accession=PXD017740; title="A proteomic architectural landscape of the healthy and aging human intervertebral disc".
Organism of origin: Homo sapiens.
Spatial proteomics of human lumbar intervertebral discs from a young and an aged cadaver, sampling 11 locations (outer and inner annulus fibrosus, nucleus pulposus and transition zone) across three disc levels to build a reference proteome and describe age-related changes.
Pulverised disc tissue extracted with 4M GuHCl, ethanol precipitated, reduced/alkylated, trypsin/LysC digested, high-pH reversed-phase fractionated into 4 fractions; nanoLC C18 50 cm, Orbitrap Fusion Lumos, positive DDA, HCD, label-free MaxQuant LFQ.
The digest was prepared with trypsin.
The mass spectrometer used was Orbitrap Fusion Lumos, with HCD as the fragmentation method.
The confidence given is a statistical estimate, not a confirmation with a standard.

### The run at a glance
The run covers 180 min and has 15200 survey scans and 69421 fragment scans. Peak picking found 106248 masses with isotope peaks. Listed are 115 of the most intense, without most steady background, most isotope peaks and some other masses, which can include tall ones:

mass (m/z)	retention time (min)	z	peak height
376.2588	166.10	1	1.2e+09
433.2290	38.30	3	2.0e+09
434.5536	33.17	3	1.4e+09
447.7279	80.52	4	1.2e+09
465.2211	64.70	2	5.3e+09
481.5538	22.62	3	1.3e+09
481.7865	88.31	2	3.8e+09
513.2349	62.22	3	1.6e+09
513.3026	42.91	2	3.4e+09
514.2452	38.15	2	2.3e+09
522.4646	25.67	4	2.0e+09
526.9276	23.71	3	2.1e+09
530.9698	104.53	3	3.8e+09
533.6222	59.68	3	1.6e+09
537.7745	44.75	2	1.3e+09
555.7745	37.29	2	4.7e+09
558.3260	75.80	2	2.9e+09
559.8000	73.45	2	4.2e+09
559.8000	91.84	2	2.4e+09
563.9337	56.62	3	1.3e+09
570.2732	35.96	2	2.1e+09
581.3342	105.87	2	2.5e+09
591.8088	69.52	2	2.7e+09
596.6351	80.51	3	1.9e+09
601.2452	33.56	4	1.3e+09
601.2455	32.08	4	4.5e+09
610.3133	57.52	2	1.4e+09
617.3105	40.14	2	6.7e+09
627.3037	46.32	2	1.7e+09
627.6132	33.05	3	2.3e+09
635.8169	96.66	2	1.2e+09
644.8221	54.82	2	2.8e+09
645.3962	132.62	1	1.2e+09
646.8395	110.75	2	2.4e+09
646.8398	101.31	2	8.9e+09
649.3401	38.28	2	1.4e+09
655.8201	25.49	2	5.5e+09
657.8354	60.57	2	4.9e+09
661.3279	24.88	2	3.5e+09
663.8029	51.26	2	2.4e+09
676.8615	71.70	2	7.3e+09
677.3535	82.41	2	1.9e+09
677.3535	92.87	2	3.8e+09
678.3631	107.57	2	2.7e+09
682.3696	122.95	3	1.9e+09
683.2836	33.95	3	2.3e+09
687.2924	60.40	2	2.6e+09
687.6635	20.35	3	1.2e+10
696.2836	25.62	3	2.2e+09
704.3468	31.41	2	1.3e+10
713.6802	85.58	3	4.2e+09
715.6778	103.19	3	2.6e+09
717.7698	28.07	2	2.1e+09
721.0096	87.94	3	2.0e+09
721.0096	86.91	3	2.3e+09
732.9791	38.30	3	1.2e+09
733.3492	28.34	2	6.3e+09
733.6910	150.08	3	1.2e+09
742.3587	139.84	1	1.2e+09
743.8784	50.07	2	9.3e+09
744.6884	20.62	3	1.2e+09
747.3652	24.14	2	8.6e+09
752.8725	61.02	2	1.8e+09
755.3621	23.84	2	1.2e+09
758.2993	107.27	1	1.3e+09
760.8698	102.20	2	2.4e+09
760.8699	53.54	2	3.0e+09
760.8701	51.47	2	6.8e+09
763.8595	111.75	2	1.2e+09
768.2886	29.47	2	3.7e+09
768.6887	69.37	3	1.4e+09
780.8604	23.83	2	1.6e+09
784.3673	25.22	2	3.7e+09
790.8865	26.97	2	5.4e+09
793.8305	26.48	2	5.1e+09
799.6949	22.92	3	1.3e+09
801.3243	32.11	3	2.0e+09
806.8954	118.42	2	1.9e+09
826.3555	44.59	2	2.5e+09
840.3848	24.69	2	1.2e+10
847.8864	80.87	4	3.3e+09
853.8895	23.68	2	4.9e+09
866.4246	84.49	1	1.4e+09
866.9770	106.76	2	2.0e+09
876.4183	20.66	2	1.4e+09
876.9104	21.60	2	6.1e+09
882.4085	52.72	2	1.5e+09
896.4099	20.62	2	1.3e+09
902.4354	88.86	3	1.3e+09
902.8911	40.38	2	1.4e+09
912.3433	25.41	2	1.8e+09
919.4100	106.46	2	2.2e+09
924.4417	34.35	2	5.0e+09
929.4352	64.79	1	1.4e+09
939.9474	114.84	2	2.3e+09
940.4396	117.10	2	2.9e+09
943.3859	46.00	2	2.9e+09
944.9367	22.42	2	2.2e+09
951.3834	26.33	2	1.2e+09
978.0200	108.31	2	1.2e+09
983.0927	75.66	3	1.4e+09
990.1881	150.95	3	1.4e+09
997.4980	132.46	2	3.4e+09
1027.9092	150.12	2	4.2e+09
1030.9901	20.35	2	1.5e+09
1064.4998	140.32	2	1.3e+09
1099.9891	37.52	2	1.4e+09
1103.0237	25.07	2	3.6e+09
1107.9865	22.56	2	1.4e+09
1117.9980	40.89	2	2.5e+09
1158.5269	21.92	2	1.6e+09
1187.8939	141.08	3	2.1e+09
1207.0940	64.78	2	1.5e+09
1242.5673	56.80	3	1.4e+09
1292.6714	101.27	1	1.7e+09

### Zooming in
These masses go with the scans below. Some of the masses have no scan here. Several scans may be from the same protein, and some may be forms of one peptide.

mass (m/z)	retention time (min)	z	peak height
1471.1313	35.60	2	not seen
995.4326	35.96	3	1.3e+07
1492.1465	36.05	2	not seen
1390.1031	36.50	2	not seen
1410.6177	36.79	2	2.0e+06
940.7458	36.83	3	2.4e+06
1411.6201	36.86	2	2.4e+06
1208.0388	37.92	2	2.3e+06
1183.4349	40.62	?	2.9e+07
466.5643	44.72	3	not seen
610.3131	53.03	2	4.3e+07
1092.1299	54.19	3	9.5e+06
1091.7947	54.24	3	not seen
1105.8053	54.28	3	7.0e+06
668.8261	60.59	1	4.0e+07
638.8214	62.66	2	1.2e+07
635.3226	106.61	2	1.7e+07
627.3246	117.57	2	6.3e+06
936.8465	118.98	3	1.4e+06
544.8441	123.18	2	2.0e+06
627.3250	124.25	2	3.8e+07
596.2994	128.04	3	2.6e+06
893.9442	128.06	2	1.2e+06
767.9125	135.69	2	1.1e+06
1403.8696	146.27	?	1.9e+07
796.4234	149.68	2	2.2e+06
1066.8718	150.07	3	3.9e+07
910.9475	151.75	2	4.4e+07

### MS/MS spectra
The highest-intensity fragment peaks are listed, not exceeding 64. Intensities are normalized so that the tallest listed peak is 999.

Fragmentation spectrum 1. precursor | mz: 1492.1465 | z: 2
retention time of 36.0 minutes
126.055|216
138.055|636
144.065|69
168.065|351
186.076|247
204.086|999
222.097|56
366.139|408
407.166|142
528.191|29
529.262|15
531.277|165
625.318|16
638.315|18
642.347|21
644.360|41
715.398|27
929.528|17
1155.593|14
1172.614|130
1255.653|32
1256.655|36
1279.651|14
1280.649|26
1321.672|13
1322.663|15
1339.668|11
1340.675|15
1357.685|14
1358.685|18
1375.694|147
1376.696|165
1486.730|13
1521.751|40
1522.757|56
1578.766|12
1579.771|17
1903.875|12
Suggested sequence: N(HexNAc5Hex4Fuc1)ETLALPAESK selected as M+1 [0.90]
Source protein: Target of Nesh-SH3 (ABI3BP, Q7Z7G0)
What each peak is: [(204.086, "ox HexNAc"), (138.055, "ox HexNAc fragment"), (366.139, "ox HexHexNAc"), (168.065, "ox HexNAc-2H2O"), (186.076, "ox HexNAc-H2O"), (531.277, "y_5"), (1376.696, "Y1 13C"), (1375.694, "Y1"), (1172.614, "Y0"), (144.065, "ox HexNAc fragment"), (1522.757, "Y1+Fuc 13C"), (644.360, "y_6"), (1521.751, "Y1+Fuc"), (528.191, "ox Hex2HexNAc"), (715.398, "y_7"), (642.347, "b_6"), (929.528, "y_9"), (1579.771, "Y2 13C"), (625.318, "b_6-NH3"), (529.262, "b_5"), (1578.766, "Y2")]

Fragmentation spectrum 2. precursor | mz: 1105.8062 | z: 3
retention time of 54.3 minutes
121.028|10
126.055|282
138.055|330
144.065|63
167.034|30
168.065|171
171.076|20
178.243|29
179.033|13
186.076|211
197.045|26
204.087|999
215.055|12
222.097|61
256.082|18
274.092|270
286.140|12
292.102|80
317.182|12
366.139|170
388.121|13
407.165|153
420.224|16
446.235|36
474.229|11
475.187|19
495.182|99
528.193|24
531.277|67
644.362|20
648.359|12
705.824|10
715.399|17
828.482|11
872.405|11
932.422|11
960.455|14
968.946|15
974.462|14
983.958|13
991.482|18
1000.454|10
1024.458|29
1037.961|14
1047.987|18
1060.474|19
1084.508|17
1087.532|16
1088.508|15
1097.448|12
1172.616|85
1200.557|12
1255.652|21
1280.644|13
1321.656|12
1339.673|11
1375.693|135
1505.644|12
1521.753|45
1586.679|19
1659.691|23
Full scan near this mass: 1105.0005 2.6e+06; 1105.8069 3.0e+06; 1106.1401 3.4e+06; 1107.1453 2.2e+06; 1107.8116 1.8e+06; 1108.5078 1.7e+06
Suggested sequence: N(HexNAc6Hex3Fuc1NeuAc1)ETLALPAESK selected as M+1 [0.90]
Source protein: Target of Nesh-SH3 (ABI3BP, Q7Z7G0)
What each peak is: [(204.087, "ox HexNAc"), (138.055, "ox HexNAc fragment"), (274.092, "ox NeuAc-H2O"), (186.076, "ox HexNAc-H2O"), (168.065, "ox HexNAc-2H2O"), (366.139, "ox HexHexNAc"), (1375.693, "Y1"), (1172.616, "Y0"), (292.102, "ox NeuAc"), (531.277, "y_5"), (144.065, "ox HexNAc fragment"), (1521.753, "Y1+Fuc"), (528.193, "ox Hex2HexNAc"), (644.362, "y_6"), (715.399, "y_7"), (828.482, "y_8")]

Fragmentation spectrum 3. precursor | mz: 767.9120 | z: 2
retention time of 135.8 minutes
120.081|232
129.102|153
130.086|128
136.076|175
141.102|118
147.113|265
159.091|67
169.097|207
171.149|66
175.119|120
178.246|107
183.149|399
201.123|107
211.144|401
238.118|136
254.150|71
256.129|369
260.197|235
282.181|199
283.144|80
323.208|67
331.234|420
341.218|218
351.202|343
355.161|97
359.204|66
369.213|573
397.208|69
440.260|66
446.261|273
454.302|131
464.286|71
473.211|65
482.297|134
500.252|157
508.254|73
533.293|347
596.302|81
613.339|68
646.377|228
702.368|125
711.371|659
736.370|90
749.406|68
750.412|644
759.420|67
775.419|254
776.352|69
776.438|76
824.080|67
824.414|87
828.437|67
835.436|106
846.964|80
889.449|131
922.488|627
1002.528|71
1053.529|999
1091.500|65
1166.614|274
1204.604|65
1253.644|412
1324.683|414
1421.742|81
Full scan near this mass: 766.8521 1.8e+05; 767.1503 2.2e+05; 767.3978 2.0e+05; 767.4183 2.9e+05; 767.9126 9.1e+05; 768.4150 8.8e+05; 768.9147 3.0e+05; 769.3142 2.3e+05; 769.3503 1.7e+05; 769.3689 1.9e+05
Suggested sequence: LPASLMFEISDALK [0.99]
Source protein: Target of Nesh-SH3 (ABI3BP, Q7Z7G0)
What each peak is: [(1053.529, "y_9"), (711.371, "y_13++"), (922.488, "y_8"), (369.213, "b_4"), (331.234, "y_3"), (1324.683, "y_12"), (1253.644, "y_11"), (211.144, "b_2"), (183.149, "a_2"), (256.129, "int PAS"), (533.293, "y_5"), (351.202, "b_4-H2O"), (1166.614, "y_10"), (446.261, "y_4"), (147.113, "y_1"), (775.419, "y_7"), (260.197, "y_2"), (120.081, "immonium F"), (646.377, "y_6"), (341.218, "a_4"), (169.097, "int PA"), (282.181, "b_3"), (500.252, "int PASLM"), (129.102, "y_1-H2O"), (238.118, "int PAS-H2O"), (482.297, "b_5"), (454.302, "a_5"), (889.449, "b_8"), (130.086, "y_1-NH3"), (702.368, "y_13-H2O++"), (141.102, "int PA-CO"), (201.123, "int SL"), (1421.742, "y_13"), (464.286, "b_5-H2O"), (1002.528, "b_9"), (613.339, "b_6")]

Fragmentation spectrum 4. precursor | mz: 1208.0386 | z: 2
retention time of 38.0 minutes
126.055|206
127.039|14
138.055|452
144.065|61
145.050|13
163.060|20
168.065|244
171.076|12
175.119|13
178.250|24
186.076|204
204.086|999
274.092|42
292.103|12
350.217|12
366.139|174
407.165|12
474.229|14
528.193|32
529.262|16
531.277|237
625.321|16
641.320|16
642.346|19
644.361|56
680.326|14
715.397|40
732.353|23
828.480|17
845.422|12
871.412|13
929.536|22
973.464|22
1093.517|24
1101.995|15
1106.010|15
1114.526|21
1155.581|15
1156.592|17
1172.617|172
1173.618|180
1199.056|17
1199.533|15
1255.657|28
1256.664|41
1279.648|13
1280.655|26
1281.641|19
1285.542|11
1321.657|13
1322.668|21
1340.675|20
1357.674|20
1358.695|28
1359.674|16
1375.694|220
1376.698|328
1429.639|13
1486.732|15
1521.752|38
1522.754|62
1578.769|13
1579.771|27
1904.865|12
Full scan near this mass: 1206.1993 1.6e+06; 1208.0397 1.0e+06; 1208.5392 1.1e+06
Suggested sequence: NETLALPAESK carrying about 1241 Da of N-glycan of unsettled composition, taking the precursor as the M+1 isotope peak [0.90]
Source protein: Target of Nesh-SH3 (ABI3BP, Q7Z7G0)
What each peak is: [(204.086, "ox HexNAc"), (138.055, "ox HexNAc fragment"), (1376.698, "Y1 13C"), (168.065, "ox HexNAc-2H2O"), (531.277, "y_5"), (1375.694, "Y1"), (186.076, "ox HexNAc-H2O"), (1173.618, "Y0 13C"), (366.139, "ox HexHexNAc"), (1172.617, "Y0"), (1522.754, "Y1+Fuc 13C"), (144.065, "ox HexNAc fragment"), (644.361, "y_6"), (715.397, "y_7"), (1521.752, "Y1+Fuc"), (528.193, "ox Hex2HexNAc"), (929.536, "y_9"), (642.346, "b_6"), (828.480, "y_8"), (529.262, "b_5"), (625.321, "b_6-NH3"), (1578.769, "Y2")]

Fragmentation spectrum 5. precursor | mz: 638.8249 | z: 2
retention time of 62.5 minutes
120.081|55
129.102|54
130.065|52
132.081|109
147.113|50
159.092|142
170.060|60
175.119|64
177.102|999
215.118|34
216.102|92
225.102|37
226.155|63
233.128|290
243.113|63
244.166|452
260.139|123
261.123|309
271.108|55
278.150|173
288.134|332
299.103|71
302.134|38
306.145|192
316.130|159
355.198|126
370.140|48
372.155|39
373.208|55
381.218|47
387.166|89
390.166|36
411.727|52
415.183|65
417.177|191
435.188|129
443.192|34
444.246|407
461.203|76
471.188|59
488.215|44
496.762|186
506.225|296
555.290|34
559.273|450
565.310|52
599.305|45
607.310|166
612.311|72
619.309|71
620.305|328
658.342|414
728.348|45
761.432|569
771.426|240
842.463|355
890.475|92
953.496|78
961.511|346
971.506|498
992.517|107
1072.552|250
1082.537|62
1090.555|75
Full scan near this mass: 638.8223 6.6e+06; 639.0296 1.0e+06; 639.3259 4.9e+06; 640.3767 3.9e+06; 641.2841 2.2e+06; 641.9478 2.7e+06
Suggested sequence: (cam)-FTEAIVDAEPK [0.85]
Source protein: Target of Nesh-SH3 (ABI3BP, Q7Z7G0)
What each peak is: [(177.102, "a_1"), (971.506, "y_9"), (244.166, "y_2"), (559.273, "y_5"), (658.342, "y_6"), (444.246, "y_4"), (842.463, "y_8"), (288.134, "b_2-H2O"), (506.225, "b_4"), (1072.552, "y_10"), (771.426, "y_7"), (306.145, "b_2"), (417.177, "b_3-H2O"), (278.150, "a_2"), (435.188, "b_3"), (355.198, "y_3-H2O"), (953.496, "y_9-H2O"), (619.309, "b_5"), (415.183, "int VDAE"), (226.155, "y_2-H2O"), (120.081, "immonium F"), (373.208, "y_3"), (129.102, "y_1-H2O"), (147.113, "y_1"), (488.215, "b_4-H2O"), (302.134, "int TEA")]

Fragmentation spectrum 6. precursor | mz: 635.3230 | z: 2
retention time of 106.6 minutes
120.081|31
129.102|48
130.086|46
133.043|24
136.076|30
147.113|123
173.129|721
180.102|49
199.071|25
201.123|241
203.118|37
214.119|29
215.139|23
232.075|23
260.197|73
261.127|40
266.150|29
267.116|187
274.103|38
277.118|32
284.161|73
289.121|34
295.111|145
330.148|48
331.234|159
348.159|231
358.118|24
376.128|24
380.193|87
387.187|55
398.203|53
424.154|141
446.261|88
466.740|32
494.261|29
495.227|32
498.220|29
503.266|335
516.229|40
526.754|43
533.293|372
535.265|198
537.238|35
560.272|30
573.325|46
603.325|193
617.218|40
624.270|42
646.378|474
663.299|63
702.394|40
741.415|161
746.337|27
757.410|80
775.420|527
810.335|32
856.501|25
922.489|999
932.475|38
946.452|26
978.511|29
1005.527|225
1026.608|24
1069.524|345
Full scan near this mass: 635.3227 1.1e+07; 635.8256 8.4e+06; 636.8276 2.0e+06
Against scan 3, the neutral mass is about 265.18 Da lighter. The peaks in common include that scan's y_1, y_2, y_3, y_4, y_5, y_6, y_7 and y_8. Shifted by that mass: scan 3's b_6 to 348.159 (b_3 here), b_8 to 624.270 (b_5 here).
Suggested sequence: SLM(ox)FEISDALK [0.99]
Source protein: Target of Nesh-SH3 (ABI3BP, Q7Z7G0)
What each peak is: [(922.489, "y_8"), (173.129, "a_2"), (775.420, "y_7"), (646.378, "y_6"), (533.293, "y_5"), (1069.524, "y_9"), (503.266, "y_9-CH4SO++"), (201.123, "b_2"), (348.159, "b_3"), (1005.527, "y_9-CH4SO"), (535.265, "y_9++"), (603.325, "prec-CH4SO++"), (267.116, "int M(ox)F-CO"), (331.234, "y_3"), (295.111, "int M(ox)F"), (424.154, "int M(ox)FE"), (147.113, "y_1"), (446.261, "y_4"), (757.410, "y_7-H2O"), (284.161, "b_3-CH4SO"), (260.197, "y_2"), (387.187, "int ISDA"), (330.148, "b_3-H2O"), (129.102, "y_1-H2O"), (130.086, "y_1-NH3"), (526.754, "y_9-NH3++"), (624.270, "b_5"), (261.127, "int LM(ox)"), (274.103, "int SDA"), (537.238, "int LM(ox)FE"), (277.118, "int FE"), (495.227, "b_4"), (120.081, "immonium F"), (560.272, "b_5-CH4SO"), (946.452, "b_9-CH4SO")]

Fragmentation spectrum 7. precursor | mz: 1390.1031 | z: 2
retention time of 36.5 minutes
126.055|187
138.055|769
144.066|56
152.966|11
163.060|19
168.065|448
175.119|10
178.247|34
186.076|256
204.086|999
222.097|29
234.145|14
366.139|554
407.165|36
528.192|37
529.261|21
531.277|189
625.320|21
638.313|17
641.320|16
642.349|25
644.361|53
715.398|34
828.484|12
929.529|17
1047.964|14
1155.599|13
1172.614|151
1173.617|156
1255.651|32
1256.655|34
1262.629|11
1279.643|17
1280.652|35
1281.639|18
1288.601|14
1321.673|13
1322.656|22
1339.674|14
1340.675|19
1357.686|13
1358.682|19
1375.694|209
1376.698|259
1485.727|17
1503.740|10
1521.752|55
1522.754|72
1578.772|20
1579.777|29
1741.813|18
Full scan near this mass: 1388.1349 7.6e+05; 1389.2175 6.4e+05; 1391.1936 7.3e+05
Suggested sequence: N(HexNAc4Hex4Fuc1)ETLALPAESK [0.90]
Source protein: Target of Nesh-SH3 (ABI3BP, Q7Z7G0)
What each peak is: [(204.086, "ox HexNAc"), (138.055, "ox HexNAc fragment"), (366.139, "ox HexHexNAc"), (168.065, "ox HexNAc-2H2O"), (1376.698, "Y1 13C"), (186.076, "ox HexNAc-H2O"), (1375.694, "Y1"), (531.277, "y_5"), (1173.617, "Y0 13C"), (1172.614, "Y0"), (1522.754, "Y1+Fuc 13C"), (144.066, "ox HexNAc fragment"), (1521.752, "Y1+Fuc"), (644.361, "y_6"), (528.192, "ox Hex2HexNAc"), (715.398, "y_7"), (1579.777, "Y2 13C"), (642.349, "b_6"), (529.261, "b_5"), (625.320, "b_6-NH3"), (1578.772, "Y2"), (929.529, "y_9"), (234.145, "y_2"), (828.484, "y_8")]

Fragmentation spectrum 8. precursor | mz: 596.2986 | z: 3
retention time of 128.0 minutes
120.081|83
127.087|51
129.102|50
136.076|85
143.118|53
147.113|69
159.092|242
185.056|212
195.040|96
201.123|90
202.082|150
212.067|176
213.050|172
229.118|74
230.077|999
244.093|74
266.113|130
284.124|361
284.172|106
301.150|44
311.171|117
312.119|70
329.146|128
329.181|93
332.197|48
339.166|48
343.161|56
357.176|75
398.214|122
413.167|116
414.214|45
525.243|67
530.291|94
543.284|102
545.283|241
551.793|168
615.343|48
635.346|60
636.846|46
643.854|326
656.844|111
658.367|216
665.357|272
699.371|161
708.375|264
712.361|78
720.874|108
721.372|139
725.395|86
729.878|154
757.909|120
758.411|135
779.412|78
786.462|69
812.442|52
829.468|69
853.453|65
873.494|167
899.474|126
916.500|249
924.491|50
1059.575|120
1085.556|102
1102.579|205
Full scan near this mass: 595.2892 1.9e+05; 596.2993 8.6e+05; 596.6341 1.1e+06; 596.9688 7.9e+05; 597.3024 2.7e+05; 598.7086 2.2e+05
Suggested sequence: DNVEGGIWSK(carb)IFNHK [0.90]
Source protein: Target of Nesh-SH3 (ABI3BP, Q7Z7G0)
What each peak is: [(230.077, "b_2"), (665.357, "y_11++"), (916.500, "y_7"), (159.092, "immonium W"), (545.283, "y_4"), (658.367, "y_5"), (1102.579, "y_8"), (212.067, "b_2-H2O"), (213.050, "b_2-NH3"), (551.793, "y_8++"), (729.878, "y_12++"), (202.082, "a_2"), (721.372, "y_12-NH3++"), (329.146, "b_3"), (899.474, "y_7-NH3"), (398.214, "y_3"), (656.844, "y_11-NH3++"), (720.874, "y_12-H2O++"), (284.172, "y_2"), (543.284, "y_8-NH3++"), (1085.556, "y_8-NH3"), (201.123, "int VE-CO"), (120.081, "immonium F"), (779.412, "y_13++"), (357.176, "int EGGI"), (229.118, "int VE"), (244.093, "int EGG"), (312.119, "b_3-NH3"), (829.468, "y_6"), (147.113, "y_1"), (343.161, "int NVE"), (812.442, "y_6-NH3"), (129.102, "y_1-H2O"), (636.846, "y_10++"), (414.214, "int GGIW"), (301.150, "a_3")]

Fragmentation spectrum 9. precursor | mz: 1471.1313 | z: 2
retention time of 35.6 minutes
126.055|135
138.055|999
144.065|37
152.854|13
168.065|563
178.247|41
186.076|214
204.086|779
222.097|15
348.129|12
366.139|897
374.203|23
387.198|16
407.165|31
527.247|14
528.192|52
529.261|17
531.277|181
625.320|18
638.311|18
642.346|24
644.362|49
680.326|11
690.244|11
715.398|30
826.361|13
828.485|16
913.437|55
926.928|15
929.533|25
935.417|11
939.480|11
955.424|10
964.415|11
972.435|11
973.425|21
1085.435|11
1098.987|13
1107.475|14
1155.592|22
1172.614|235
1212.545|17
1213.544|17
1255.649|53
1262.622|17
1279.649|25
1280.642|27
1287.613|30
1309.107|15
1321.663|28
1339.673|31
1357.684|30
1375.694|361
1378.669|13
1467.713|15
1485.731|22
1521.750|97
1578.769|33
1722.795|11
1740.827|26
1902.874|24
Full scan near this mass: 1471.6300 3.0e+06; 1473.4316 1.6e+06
Suggested sequence: N(HexNAc4Hex5Fuc1)ETLALPAESK [0.90]
Source protein: Target of Nesh-SH3 (ABI3BP, Q7Z7G0)
What each peak is: [(138.055, "ox HexNAc fragment"), (366.139, "ox HexHexNAc"), (204.086, "ox HexNAc"), (168.065, "ox HexNAc-2H2O"), (1375.694, "Y1"), (1172.614, "Y0"), (186.076, "ox HexNAc-H2O"), (531.277, "y_5"), (1521.750, "Y1+Fuc"), (528.192, "ox Hex2HexNAc"), (644.362, "y_6"), (144.065, "ox HexNAc fragment"), (1578.769, "Y2"), (715.398, "y_7"), (1740.827, "Y3"), (929.533, "y_9"), (642.346, "b_6"), (1902.874, "Y4"), (625.320, "b_6-NH3"), (529.261, "b_5"), (828.485, "y_8"), (939.480, "b_9")]

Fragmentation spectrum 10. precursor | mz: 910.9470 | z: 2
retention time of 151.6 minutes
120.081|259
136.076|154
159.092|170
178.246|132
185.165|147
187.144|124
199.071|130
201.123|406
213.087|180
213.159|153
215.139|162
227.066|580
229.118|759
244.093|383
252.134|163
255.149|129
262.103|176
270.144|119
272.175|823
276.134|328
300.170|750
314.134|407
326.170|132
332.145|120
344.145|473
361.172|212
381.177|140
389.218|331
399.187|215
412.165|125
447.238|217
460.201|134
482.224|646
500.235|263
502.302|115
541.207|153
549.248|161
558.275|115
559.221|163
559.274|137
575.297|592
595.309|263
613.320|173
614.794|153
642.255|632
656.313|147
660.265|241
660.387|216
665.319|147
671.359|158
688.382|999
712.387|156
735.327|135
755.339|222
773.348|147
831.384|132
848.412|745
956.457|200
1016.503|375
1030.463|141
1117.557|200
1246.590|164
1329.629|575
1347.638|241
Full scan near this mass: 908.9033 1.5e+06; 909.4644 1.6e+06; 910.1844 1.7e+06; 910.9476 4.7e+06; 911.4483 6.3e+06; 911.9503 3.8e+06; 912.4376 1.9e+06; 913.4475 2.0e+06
Suggested sequence: WIFQIC(cam)PATETIVEN [0.99]
Source protein: Target of Nesh-SH3 (ABI3BP, Q7Z7G0)
What each peak is: [(688.382, "b_5"), (272.175, "a_2"), (229.118, "int VE"), (300.170, "b_2"), (848.412, "b_6"), (575.297, "b_4"), (1329.629, "b_11-H2O"), (344.145, "y_3-NH3"), (314.134, "int TET-H2O"), (201.123, "int VE-CO"), (244.093, "y_2-H2O"), (1016.503, "b_8"), (389.218, "int IFQ"), (276.134, "int FQ"), (500.235, "int PATET"), (120.081, "immonium F"), (1347.638, "b_11"), (447.238, "b_3"), (660.387, "a_5"), (399.187, "int PATE"), (361.172, "y_3"), (956.457, "y_9-NH3"), (1117.557, "b_9"), (262.103, "y_2"), (613.320, "int PATETI"), (159.092, "immonium W"), (1246.590, "b_10"), (252.134, "int PAT-H2O"), (215.139, "int TI"), (549.248, "int FQIC(cam)"), (671.359, "b_5-NH3"), (213.159, "int IV"), (185.165, "int IV-CO"), (831.384, "b_6-NH3"), (187.144, "int TI-CO"), (332.145, "int TET"), (270.144, "int PAT"), (502.302, "int IFQI"), (558.275, "b_4-NH3")]

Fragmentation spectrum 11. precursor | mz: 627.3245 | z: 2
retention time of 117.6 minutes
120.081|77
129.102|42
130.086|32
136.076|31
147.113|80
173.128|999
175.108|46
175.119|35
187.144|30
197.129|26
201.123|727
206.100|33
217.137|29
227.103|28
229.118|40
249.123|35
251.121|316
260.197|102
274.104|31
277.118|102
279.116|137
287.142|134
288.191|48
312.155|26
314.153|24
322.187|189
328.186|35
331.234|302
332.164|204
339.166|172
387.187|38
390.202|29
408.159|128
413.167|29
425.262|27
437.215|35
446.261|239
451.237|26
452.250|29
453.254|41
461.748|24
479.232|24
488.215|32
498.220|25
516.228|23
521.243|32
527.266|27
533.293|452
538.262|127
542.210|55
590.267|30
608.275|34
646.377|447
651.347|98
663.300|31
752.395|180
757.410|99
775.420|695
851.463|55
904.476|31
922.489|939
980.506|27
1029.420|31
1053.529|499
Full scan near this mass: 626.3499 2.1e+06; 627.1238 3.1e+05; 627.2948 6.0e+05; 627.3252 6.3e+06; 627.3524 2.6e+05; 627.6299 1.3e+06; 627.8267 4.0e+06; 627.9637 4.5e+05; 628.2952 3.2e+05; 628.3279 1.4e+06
Relative to scan 6, this peptide measures about 16.00 Da lighter. Shared peaks include that scan's y_1, y_2, y_3, y_4, y_5, y_6, y_7 and y_8. Moved by the same mass, divided by the ion's charge: scan 6's b_3 to 332.164, b_4 to 479.232, b_5 to 608.275, y_9 to 1053.529, y_9++ to 527.266.
Suggested sequence: SLMFEISDALK [0.99]
Source protein: Target of Nesh-SH3 (ABI3BP, Q7Z7G0)
What each peak is: [(173.128, "a_2"), (922.489, "y_8"), (201.123, "b_2"), (775.420, "y_7"), (1053.529, "y_9"), (533.293, "y_5"), (646.377, "y_6"), (251.121, "int MF-CO"), (331.234, "y_3"), (446.261, "y_4"), (332.164, "b_3"), (279.116, "int MF"), (408.159, "int MFE"), (260.197, "y_2"), (277.118, "int FE"), (757.410, "y_7-H2O"), (147.113, "y_1"), (120.081, "immonium F"), (129.102, "y_1-H2O"), (387.187, "int ISDA"), (249.123, "int FE-CO"), (608.275, "b_5"), (521.243, "int LMFE"), (130.086, "y_1-NH3"), (904.476, "y_8-H2O"), (274.104, "int SDA"), (590.267, "b_5-H2O"), (390.202, "int FEI"), (527.266, "y_9++"), (451.237, "a_4"), (479.232, "b_4"), (314.153, "b_3-H2O"), (461.748, "y_8++")]

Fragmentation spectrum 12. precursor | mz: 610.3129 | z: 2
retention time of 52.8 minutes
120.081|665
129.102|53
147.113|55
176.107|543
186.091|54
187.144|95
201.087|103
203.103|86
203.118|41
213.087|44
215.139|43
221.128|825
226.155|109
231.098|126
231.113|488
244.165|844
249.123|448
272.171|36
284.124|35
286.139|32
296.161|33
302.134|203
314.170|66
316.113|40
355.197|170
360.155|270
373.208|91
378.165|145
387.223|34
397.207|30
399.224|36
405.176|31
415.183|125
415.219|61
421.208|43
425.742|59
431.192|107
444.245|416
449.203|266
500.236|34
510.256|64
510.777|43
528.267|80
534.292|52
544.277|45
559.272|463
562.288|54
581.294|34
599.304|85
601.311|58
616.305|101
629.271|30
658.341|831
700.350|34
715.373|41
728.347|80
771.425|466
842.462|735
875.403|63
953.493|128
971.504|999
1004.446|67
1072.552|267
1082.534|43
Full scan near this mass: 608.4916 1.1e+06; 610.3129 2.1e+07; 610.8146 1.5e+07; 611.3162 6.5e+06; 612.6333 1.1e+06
Against scan 5, the neutral mass is about 57.02 Da lighter. Recurring here: scan 5's y_3, y_4, y_5, y_6, y_7, y_8, y_9 and y_10. Moved by the same mass: scan 5's b_2 to 249.123, b_3 to 378.165, b_4 to 449.203, b_5 to 562.288.
Suggested sequence: FTEAIVDAEPK [0.99]
Source protein: Target of Nesh-SH3 (ABI3BP, Q7Z7G0)
What each peak is: [(971.504, "y_9"), (244.165, "y_2"), (658.341, "y_6"), (221.128, "a_2"), (842.462, "y_8"), (120.081, "immonium F"), (231.113, "b_2-H2O"), (771.425, "y_7"), (559.272, "y_5"), (249.123, "b_2"), (444.245, "y_4"), (360.155, "b_3-H2O"), (1072.552, "y_10"), (449.203, "b_4"), (302.134, "int TEA"), (355.197, "y_3-H2O"), (378.165, "b_3"), (953.493, "y_9-H2O"), (231.098, "int TE"), (415.183, "int VDAE"), (226.155, "y_2-H2O"), (431.192, "b_4-H2O"), (201.087, "int EA"), (373.208, "y_3"), (203.103, "int TE-CO"), (528.267, "y_10-NH3++"), (314.170, "int EAI"), (415.219, "int TEAI"), (601.311, "prec-H2O++"), (147.113, "y_1"), (562.288, "b_5"), (129.102, "y_1-H2O"), (534.292, "a_5"), (544.277, "b_5-H2O"), (213.087, "int TE-H2O"), (421.208, "a_4"), (316.113, "int DAE"), (399.224, "int AIVD"), (284.124, "int TEA-H2O"), (296.161, "int EAI-H2O"), (286.139, "int VDA")]

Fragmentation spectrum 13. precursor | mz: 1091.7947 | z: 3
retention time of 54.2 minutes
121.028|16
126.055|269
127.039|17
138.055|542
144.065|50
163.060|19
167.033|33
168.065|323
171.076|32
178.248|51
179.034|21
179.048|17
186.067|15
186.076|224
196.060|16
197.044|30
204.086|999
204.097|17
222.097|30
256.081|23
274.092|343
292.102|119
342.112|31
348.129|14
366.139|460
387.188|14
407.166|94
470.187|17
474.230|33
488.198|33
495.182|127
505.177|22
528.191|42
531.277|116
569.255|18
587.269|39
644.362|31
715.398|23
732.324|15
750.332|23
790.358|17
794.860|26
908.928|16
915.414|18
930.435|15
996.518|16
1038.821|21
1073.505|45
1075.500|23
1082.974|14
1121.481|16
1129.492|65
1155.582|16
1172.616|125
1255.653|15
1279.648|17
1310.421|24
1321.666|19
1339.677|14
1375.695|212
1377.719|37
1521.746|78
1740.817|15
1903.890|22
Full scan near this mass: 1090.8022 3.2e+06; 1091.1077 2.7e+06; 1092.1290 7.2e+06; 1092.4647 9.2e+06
Suggested sequence: N(HexNAc5Hex4Fuc1NeuAc1)ETLALPAESK [0.90]
Source protein: Target of Nesh-SH3 (ABI3BP, Q7Z7G0)
What each peak is: [(204.086, "ox HexNAc"), (138.055, "ox HexNAc fragment"), (366.139, "ox HexHexNAc"), (274.092, "ox NeuAc-H2O"), (168.065, "ox HexNAc-2H2O"), (186.076, "ox HexNAc-H2O"), (1375.695, "Y1"), (1172.616, "Y0"), (292.102, "ox NeuAc"), (531.277, "y_5"), (1521.746, "Y1+Fuc"), (144.065, "ox HexNAc fragment"), (528.191, "ox Hex2HexNAc"), (644.362, "y_6"), (715.398, "y_7"), (1740.817, "Y3")]

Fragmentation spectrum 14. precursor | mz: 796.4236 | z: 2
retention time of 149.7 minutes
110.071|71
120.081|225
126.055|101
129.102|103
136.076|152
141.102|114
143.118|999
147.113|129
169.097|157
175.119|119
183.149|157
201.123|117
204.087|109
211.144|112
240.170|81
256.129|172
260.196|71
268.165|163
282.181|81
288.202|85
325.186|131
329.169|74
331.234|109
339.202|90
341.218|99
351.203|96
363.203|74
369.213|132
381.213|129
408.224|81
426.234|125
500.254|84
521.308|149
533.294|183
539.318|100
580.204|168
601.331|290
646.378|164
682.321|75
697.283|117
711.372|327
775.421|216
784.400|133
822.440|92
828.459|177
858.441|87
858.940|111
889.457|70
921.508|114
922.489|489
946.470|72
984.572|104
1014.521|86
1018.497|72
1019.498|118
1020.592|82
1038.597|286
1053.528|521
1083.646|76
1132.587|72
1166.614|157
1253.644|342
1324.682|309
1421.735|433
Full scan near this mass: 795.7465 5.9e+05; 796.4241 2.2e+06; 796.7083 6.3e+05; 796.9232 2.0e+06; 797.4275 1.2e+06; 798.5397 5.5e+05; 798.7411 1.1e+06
Compared with scan 3, the neutral mass is about 57.02 Da heavier. Recurring here: that scan's y_7, y_8, y_9, y_10, y_11, y_12, y_13 and y_13++. Moved by the same mass: that scan's b_2 to 268.165, b_3 to 339.202, b_4 to 426.234, b_5 to 539.318, b_8 to 946.470.
Suggested sequence: (cam)-LPASLMFEISDALK [0.85]
Source protein: Target of Nesh-SH3 (ABI3BP, Q7Z7G0)
What each peak is: [(143.118, "a_1"), (1053.528, "y_9"), (922.489, "y_8"), (1421.735, "y_13"), (1253.644, "y_11"), (711.372, "y_13++"), (1324.682, "y_12"), (120.081, "immonium F"), (775.421, "y_7"), (533.294, "y_5"), (256.129, "int PAS"), (646.378, "y_6"), (268.165, "b_2"), (1166.614, "y_10"), (169.097, "int PA"), (521.308, "b_5-H2O"), (369.213, "int PASL"), (147.113, "y_1"), (426.234, "b_4"), (201.123, "int SL"), (141.102, "int PA-CO"), (331.234, "y_3"), (129.102, "y_1-H2O"), (539.318, "b_5"), (339.202, "b_3"), (500.254, "int PASLM"), (240.170, "a_2"), (408.224, "b_4-H2O"), (946.470, "b_8"), (260.196, "y_2")]

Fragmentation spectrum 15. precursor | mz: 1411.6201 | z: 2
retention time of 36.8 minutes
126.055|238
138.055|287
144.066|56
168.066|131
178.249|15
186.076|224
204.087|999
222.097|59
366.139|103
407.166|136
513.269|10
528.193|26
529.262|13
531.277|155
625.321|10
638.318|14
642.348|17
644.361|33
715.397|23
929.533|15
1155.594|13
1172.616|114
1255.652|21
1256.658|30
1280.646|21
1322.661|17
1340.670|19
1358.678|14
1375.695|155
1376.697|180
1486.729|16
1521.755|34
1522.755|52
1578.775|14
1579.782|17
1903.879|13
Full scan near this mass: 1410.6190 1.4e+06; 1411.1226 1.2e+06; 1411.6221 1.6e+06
Suggested sequence: N(HexNAc5Hex3Fuc1)ETLALPAESK selected as M+2 [0.90]
Source protein: Target of Nesh-SH3 (ABI3BP, Q7Z7G0)
What each peak is: [(204.087, "ox HexNAc"), (138.055, "ox HexNAc fragment"), (186.076, "ox HexNAc-H2O"), (1376.697, "Y1 13C"), (531.277, "y_5"), (1375.695, "Y1"), (168.066, "ox HexNAc-2H2O"), (1172.616, "Y0"), (366.139, "ox HexHexNAc"), (144.066, "ox HexNAc fragment"), (1522.755, "Y1+Fuc 13C"), (1521.755, "Y1+Fuc"), (644.361, "y_6"), (528.193, "ox Hex2HexNAc"), (715.397, "y_7"), (642.348, "b_6"), (1579.782, "Y2 13C"), (929.533, "y_9"), (1578.775, "Y2"), (529.262, "b_5"), (513.269, "y_5-H2O"), (625.321, "b_6-NH3")]

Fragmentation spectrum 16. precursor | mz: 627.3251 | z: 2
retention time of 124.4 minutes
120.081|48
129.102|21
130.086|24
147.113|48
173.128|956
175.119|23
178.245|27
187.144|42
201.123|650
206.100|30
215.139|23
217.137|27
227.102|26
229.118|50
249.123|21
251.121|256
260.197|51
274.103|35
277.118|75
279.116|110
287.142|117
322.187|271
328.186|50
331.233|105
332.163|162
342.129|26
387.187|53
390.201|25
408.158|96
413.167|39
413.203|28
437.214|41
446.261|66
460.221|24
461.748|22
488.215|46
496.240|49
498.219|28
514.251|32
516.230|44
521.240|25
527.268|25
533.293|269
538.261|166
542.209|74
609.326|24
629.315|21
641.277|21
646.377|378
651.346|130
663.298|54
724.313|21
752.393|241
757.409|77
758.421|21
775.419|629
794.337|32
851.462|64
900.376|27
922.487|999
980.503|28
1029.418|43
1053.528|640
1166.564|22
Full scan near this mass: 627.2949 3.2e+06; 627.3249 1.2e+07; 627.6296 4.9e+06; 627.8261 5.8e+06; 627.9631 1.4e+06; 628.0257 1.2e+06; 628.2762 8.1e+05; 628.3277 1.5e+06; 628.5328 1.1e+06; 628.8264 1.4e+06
The same precursor as scan 11, but 7 min later. The peaks in common include that scan's y_4, y_5, y_6, y_7, y_8, y_8++, y_9 and y_9++.
Suggested sequence: SLMFEISDALK [0.99]
Source protein: Target of Nesh-SH3 (ABI3BP, Q7Z7G0)
What each peak is: [(922.487, "y_8"), (173.128, "a_2"), (201.123, "b_2"), (1053.528, "y_9"), (775.419, "y_7"), (646.377, "y_6"), (533.293, "y_5"), (251.121, "int MF-CO"), (332.163, "b_3"), (279.116, "int MF"), (331.233, "y_3"), (408.158, "int MFE"), (757.409, "y_7-H2O"), (277.118, "int FE"), (446.261, "y_4"), (387.187, "int ISDA"), (260.197, "y_2"), (147.113, "y_1"), (120.081, "immonium F"), (274.103, "int SDA"), (390.201, "int FEI"), (521.240, "int LMFE"), (527.268, "y_9++"), (130.086, "y_1-NH3"), (461.748, "y_8++"), (129.102, "y_1-H2O"), (249.123, "int FE-CO")]

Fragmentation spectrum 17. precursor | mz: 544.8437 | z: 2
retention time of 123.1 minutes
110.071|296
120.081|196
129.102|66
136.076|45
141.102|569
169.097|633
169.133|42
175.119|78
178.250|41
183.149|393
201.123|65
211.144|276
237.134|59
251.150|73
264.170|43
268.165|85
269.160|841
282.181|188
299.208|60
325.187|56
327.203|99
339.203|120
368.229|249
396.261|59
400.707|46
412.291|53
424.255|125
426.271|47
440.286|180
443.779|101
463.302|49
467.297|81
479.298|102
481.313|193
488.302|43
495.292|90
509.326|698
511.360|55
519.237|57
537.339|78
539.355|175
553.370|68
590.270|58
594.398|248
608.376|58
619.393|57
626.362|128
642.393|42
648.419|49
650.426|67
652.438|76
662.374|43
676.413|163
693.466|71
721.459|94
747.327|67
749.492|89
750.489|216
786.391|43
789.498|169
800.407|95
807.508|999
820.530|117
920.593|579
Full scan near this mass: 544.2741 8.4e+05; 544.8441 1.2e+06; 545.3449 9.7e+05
Suggested sequence: APLGGVILVHL [0.99]
Source protein: Target of Nesh-SH3 (ABI3BP, Q7Z7G0)
What each peak is: [(807.508, "y_8"), (269.160, "y_2"), (509.326, "y_10++"), (169.097, "b_2"), (920.593, "y_9"), (141.102, "a_2"), (183.149, "int PL-CO"), (110.071, "immonium H"), (211.144, "int PL"), (368.229, "y_3"), (594.398, "y_5"), (750.489, "y_7"), (481.313, "y_4"), (282.181, "b_3"), (424.255, "int PLGGV"), (339.203, "b_4"), (820.530, "b_9"), (479.298, "b_10++"), (327.203, "int LGGV"), (721.459, "b_8"), (495.292, "b_6"), (268.165, "int PLG"), (467.297, "a_6"), (537.339, "int PLGGVI"), (251.150, "y_2-H2O"), (693.466, "y_6"), (237.134, "int VH"), (608.376, "b_7"), (325.187, "int PLGG"), (463.302, "y_4-H2O"), (264.170, "b_3-H2O")]

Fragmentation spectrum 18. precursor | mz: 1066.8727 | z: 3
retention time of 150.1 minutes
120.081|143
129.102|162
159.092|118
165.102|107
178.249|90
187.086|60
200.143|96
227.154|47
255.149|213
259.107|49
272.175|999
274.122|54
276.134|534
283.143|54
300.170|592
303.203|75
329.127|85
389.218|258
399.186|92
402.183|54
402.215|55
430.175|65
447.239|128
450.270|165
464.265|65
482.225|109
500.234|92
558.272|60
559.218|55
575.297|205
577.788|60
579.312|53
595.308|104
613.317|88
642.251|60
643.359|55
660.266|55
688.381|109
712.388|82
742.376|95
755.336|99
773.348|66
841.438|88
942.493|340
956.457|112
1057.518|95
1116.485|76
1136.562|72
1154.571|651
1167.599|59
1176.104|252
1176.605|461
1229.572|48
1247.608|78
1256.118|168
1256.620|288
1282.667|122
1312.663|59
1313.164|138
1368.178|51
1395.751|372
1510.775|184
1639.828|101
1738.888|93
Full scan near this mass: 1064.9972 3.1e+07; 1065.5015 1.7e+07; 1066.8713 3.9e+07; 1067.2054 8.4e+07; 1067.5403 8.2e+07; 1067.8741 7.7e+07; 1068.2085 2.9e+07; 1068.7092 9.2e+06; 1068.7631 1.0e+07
Relative to scan 10, the neutral mass is about 1377.72 Da heavier. Shared peaks include scan 10's b_2, b_3, b_4 and b_5. Moved by the same mass: that scan's y_2 to 1639.828 (y_14 here), y_3 to 1738.888 (y_15 here).
Suggested sequence: WIFQIC(cam)PATETIVEN(deam)LKPN(deam)TVYEFGVK [0.98]
Source protein: Target of Nesh-SH3 (ABI3BP, Q7Z7G0)
What each peak is: [(272.175, "a_2"), (1154.571, "y_10"), (300.170, "b_2"), (276.134, "int FQ"), (1176.605, "y_21++ 13C"), (1395.751, "y_12"), (942.493, "y_8"), (1256.620, "y_22++ 13C"), (389.218, "int IFQ"), (1176.104, "y_21++"), (575.297, "b_4"), (1510.775, "y_13"), (1256.118, "y_22++"), (450.270, "y_4"), (129.102, "y_1-H2O"), (120.081, "immonium F"), (1313.164, "y_23++ 13C"), (447.239, "b_3"), (1282.667, "y_11"), (159.092, "immonium W"), (688.381, "b_5"), (1639.828, "y_14"), (742.376, "y_6"), (1057.518, "y_9"), (1738.888, "y_15"), (500.234, "int PATET"), (399.186, "int PATE"), (841.438, "y_7"), (613.317, "int PATETI"), (329.127, "int C(cam)PA"), (1247.608, "y_22-NH3++"), (303.203, "y_3"), (1136.562, "y_10-H2O"), (430.175, "int C(cam)PAT"), (577.788, "y_10++"), (558.272, "b_4-NH3"), (1312.663, "y_23++"), (1167.599, "y_21-NH3++"), (402.183, "int QIC(cam)"), (274.122, "int IC(cam)"), (579.312, "y_5"), (1368.178, "y_24-NH3++"), (1229.572, "b_10-NH3")]

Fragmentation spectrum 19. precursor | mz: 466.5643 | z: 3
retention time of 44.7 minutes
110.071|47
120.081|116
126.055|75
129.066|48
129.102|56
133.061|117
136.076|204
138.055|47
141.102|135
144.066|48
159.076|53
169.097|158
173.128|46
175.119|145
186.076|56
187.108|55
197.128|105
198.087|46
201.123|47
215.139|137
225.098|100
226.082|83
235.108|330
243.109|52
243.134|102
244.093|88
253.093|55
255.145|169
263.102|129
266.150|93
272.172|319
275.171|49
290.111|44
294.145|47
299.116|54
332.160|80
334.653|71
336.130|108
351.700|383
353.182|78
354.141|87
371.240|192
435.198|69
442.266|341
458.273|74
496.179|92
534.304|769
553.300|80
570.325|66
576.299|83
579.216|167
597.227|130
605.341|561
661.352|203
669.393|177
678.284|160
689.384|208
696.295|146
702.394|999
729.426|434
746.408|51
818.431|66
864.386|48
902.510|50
Suggested sequence: DQDHTVPAYVPR [0.99]
Source protein: Target of Nesh-SH3 (ABI3BP, Q7Z7G0)
What each peak is: [(702.394, "y_6"), (534.304, "y_4"), (605.341, "y_5"), (351.700, "y_6++"), (235.108, "int AY"), (272.172, "y_2"), (136.076, "immonium Y"), (371.240, "y_3"), (255.145, "y_2-NH3"), (579.216, "b_5-H2O"), (678.284, "b_6-H2O"), (169.097, "int PA"), (696.295, "b_6"), (175.119, "y_1"), (141.102, "int PA-CO"), (597.227, "b_5"), (336.130, "int DHT-H2O"), (197.128, "int VP"), (225.098, "int DH-CO"), (496.179, "b_4"), (244.093, "b_2"), (354.141, "int DHT"), (226.082, "b_2-H2O"), (332.160, "int PAY"), (253.093, "int DH"), (299.116, "b_5++"), (902.510, "y_8"), (864.386, "b_8"), (110.071, "immonium H"), (201.123, "int TV"), (173.128, "int TV-CO"), (290.111, "b_5-H2O++")]

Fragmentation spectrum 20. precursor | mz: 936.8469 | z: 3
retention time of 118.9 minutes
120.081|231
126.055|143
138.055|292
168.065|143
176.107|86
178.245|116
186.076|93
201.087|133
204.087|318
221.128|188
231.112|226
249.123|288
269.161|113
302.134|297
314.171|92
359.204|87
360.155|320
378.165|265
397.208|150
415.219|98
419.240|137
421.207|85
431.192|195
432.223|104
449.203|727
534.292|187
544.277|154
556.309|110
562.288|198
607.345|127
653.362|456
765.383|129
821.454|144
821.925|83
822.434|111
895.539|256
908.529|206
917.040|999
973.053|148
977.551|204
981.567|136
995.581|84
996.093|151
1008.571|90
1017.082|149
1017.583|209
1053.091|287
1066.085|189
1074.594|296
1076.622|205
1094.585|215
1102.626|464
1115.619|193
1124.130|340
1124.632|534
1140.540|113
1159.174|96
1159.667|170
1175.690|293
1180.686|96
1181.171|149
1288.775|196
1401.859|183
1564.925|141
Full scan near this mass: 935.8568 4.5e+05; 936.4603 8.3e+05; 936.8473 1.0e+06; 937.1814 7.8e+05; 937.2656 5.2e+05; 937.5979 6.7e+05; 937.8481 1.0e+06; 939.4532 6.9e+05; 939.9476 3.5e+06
Compared with scan 12, the neutral mass is about 1588.91 Da heavier. Shared peaks include that scan's b_2, b_3, b_4 and b_5.
Suggested sequence: FTEAIVDAEPK(carb)YLIVVRPAPPPSQK [0.90]
Source protein: Target of Nesh-SH3 (ABI3BP, Q7Z7G0)
What each peak is: [(917.040, "y_16++"), (449.203, "b_4"), (1124.632, "y_20++ 13C"), (653.362, "y_6"), (1124.130, "y_20++"), (360.155, "b_3-H2O"), (302.134, "int TEA"), (1074.594, "y_19++"), (1175.690, "y_11"), (249.123, "b_2"), (378.165, "b_3"), (120.081, "immonium F"), (231.112, "b_2-H2O"), (1017.583, "y_18++ 13C"), (908.529, "y_16-NH3++"), (1076.622, "y_10"), (977.551, "y_9"), (562.288, "b_5"), (1288.775, "y_12"), (431.192, "b_4-H2O"), (1115.619, "y_20-NH3++"), (1066.085, "y_19-NH3++"), (221.128, "a_2"), (534.292, "a_5"), (1401.859, "y_13"), (544.277, "b_5-H2O"), (1017.082, "y_18++"), (973.053, "y_17-NH3++"), (821.454, "y_8"), (1564.925, "y_14"), (981.567, "y_17++"), (201.087, "int EA"), (269.161, "int PK(carb)"), (556.309, "y_5"), (432.223, "int PK(carb)Y"), (415.219, "int TEAI"), (314.171, "int EAI"), (1008.571, "y_18-NH3++"), (421.207, "a_4")]

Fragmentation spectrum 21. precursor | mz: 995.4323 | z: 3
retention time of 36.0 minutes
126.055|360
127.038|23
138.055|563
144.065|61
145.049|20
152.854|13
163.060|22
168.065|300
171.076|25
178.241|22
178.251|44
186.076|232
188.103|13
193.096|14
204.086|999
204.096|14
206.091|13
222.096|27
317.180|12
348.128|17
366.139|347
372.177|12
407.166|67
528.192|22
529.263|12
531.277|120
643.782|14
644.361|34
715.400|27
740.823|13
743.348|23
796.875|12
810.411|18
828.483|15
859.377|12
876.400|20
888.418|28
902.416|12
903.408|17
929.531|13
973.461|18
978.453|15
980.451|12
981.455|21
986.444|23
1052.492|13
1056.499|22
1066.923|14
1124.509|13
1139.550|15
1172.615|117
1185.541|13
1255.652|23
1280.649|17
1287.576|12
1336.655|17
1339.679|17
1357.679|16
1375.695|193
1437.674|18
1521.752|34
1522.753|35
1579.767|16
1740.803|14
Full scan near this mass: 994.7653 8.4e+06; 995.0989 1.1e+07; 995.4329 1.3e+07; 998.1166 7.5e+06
Suggested sequence: N(HexNAc5Hex4Fuc1)ETLALPAESK selected as M+2 [0.90]
Source protein: Target of Nesh-SH3 (ABI3BP, Q7Z7G0)
What each peak is: [(204.086, "ox HexNAc"), (138.055, "ox HexNAc fragment"), (366.139, "ox HexHexNAc"), (168.065, "ox HexNAc-2H2O"), (186.076, "ox HexNAc-H2O"), (1375.695, "Y1"), (531.277, "y_5"), (1172.615, "Y0"), (144.065, "ox HexNAc fragment"), (1522.753, "Y1+Fuc 13C"), (644.361, "y_6"), (1521.752, "Y1+Fuc"), (715.400, "y_7"), (528.192, "ox Hex2HexNAc"), (828.483, "y_8"), (929.531, "y_9"), (529.263, "b_5")]

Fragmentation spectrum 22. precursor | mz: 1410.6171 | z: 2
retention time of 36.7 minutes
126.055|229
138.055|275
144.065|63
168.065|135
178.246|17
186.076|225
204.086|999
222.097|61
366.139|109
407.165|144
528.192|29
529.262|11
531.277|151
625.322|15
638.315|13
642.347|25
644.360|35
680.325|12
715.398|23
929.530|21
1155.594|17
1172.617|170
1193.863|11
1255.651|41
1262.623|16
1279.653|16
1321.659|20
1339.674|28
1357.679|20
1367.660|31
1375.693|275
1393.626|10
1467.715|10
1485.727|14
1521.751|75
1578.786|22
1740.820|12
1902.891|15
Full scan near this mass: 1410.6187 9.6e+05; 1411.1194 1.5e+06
Suggested sequence: N(HexNAc5Hex3Fuc1)ETLALPAESK [0.90]
Source protein: Target of Nesh-SH3 (ABI3BP, Q7Z7G0)
What each peak is: [(204.086, "ox HexNAc"), (1375.693, "Y1"), (138.055, "ox HexNAc fragment"), (186.076, "ox HexNAc-H2O"), (1172.617, "Y0"), (531.277, "y_5"), (168.065, "ox HexNAc-2H2O"), (366.139, "ox HexHexNAc"), (1521.751, "Y1+Fuc"), (144.065, "ox HexNAc fragment"), (644.360, "y_6"), (528.192, "ox Hex2HexNAc"), (642.347, "b_6"), (715.398, "y_7"), (1578.786, "Y2"), (929.530, "y_9"), (625.322, "b_6-NH3"), (1902.891, "Y4"), (1740.820, "Y3"), (529.262, "b_5")]

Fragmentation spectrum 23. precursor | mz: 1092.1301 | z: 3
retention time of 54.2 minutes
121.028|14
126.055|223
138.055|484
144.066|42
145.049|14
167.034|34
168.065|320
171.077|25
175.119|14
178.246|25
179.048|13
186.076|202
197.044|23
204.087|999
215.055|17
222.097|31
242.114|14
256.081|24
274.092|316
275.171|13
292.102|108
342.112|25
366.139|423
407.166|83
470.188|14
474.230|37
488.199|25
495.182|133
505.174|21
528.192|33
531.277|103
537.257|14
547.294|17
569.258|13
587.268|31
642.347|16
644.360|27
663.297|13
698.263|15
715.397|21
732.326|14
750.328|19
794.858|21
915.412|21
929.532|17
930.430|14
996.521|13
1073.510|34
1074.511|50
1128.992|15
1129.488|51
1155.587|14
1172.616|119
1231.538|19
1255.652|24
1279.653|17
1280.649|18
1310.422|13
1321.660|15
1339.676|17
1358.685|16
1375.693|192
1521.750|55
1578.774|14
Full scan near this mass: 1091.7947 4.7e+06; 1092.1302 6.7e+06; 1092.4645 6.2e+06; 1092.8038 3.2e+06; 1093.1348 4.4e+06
Suggested sequence: N(HexNAc5Hex4Fuc1NeuAc1)ETLALPAESK selected as M+1 [0.90]
Source protein: Target of Nesh-SH3 (ABI3BP, Q7Z7G0)
What each peak is: [(204.087, "ox HexNAc"), (138.055, "ox HexNAc fragment"), (366.139, "ox HexHexNAc"), (168.065, "ox HexNAc-2H2O"), (274.092, "ox NeuAc-H2O"), (186.076, "ox HexNAc-H2O"), (1375.693, "Y1"), (1172.616, "Y0"), (292.102, "ox NeuAc"), (531.277, "y_5"), (1521.750, "Y1+Fuc"), (144.066, "ox HexNAc fragment"), (528.192, "ox Hex2HexNAc"), (644.360, "y_6"), (715.397, "y_7"), (929.532, "y_9"), (642.347, "b_6"), (1578.774, "Y2")]

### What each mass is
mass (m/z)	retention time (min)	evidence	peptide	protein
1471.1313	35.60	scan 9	N(HexNAc4Hex5Fuc1)ETLALPAESK	ABI3BP
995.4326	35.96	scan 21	N(HexNAc5Hex4Fuc1)ETLALPAESK selected as M+2	ABI3BP
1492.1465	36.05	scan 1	N(HexNAc5Hex4Fuc1)ETLALPAESK selected as M+1	ABI3BP
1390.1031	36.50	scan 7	N(HexNAc4Hex4Fuc1)ETLALPAESK	ABI3BP
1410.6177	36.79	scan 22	N(HexNAc5Hex3Fuc1)ETLALPAESK	ABI3BP
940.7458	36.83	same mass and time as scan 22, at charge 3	N(HexNAc5Hex3Fuc1)ETLALPAESK	ABI3BP
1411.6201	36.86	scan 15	N(HexNAc5Hex3Fuc1)ETLALPAESK selected as M+2	ABI3BP
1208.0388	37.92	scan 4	NETLALPAESK with an N-glycan of about 1241 Da, composition not settled, taking the precursor as the M+1 isotope peak	ABI3BP
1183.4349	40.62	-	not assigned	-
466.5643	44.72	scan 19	DQDHTVPAYVPR	ABI3BP
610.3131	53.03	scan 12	FTEAIVDAEPK	ABI3BP
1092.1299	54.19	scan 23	N(HexNAc5Hex4Fuc1NeuAc1)ETLALPAESK selected as M+1	ABI3BP
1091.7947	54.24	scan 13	N(HexNAc5Hex4Fuc1NeuAc1)ETLALPAESK	ABI3BP
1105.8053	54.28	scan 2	N(HexNAc6Hex3Fuc1NeuAc1)ETLALPAESK selected as M+1	ABI3BP
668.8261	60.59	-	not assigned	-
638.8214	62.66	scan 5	(cam)-FTEAIVDAEPK	ABI3BP
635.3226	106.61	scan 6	SLM(ox)FEISDALK	ABI3BP
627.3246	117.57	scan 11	SLMFEISDALK	ABI3BP
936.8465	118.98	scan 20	FTEAIVDAEPK(carb)YLIVVRPAPPPSQK	ABI3BP
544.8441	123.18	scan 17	APLGGVILVHL	ABI3BP
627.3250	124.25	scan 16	SLMFEISDALK	ABI3BP
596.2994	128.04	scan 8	DNVEGGIWSK(carb)IFNHK	ABI3BP
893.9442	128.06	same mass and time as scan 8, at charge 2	DNVEGGIWSK(carb)IFNHK	ABI3BP
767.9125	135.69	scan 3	LPASLMFEISDALK	ABI3BP
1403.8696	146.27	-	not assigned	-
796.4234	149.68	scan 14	(cam)-LPASLMFEISDALK	ABI3BP
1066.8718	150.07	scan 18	WIFQIC(cam)PATETIVEN(deam)LKPN(deam)TVYEFGVK	ABI3BP
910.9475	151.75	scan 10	WIFQIC(cam)PATETIVEN	ABI3BP

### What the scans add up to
- Scans 1, 2, 3, 4, 5, 6, 7, 8, 9, 10, 11, 12, 13, 14, 15, 16, 17, 18, 19, 20, 21, 22 and 23: 10 peptides of Target of Nesh-SH3 (ABI3BP, Q7Z7G0). These scans cover residues 81-105, 169-210, 227-238, 265-275, 287-300 and 306-316 of its 1068 residues.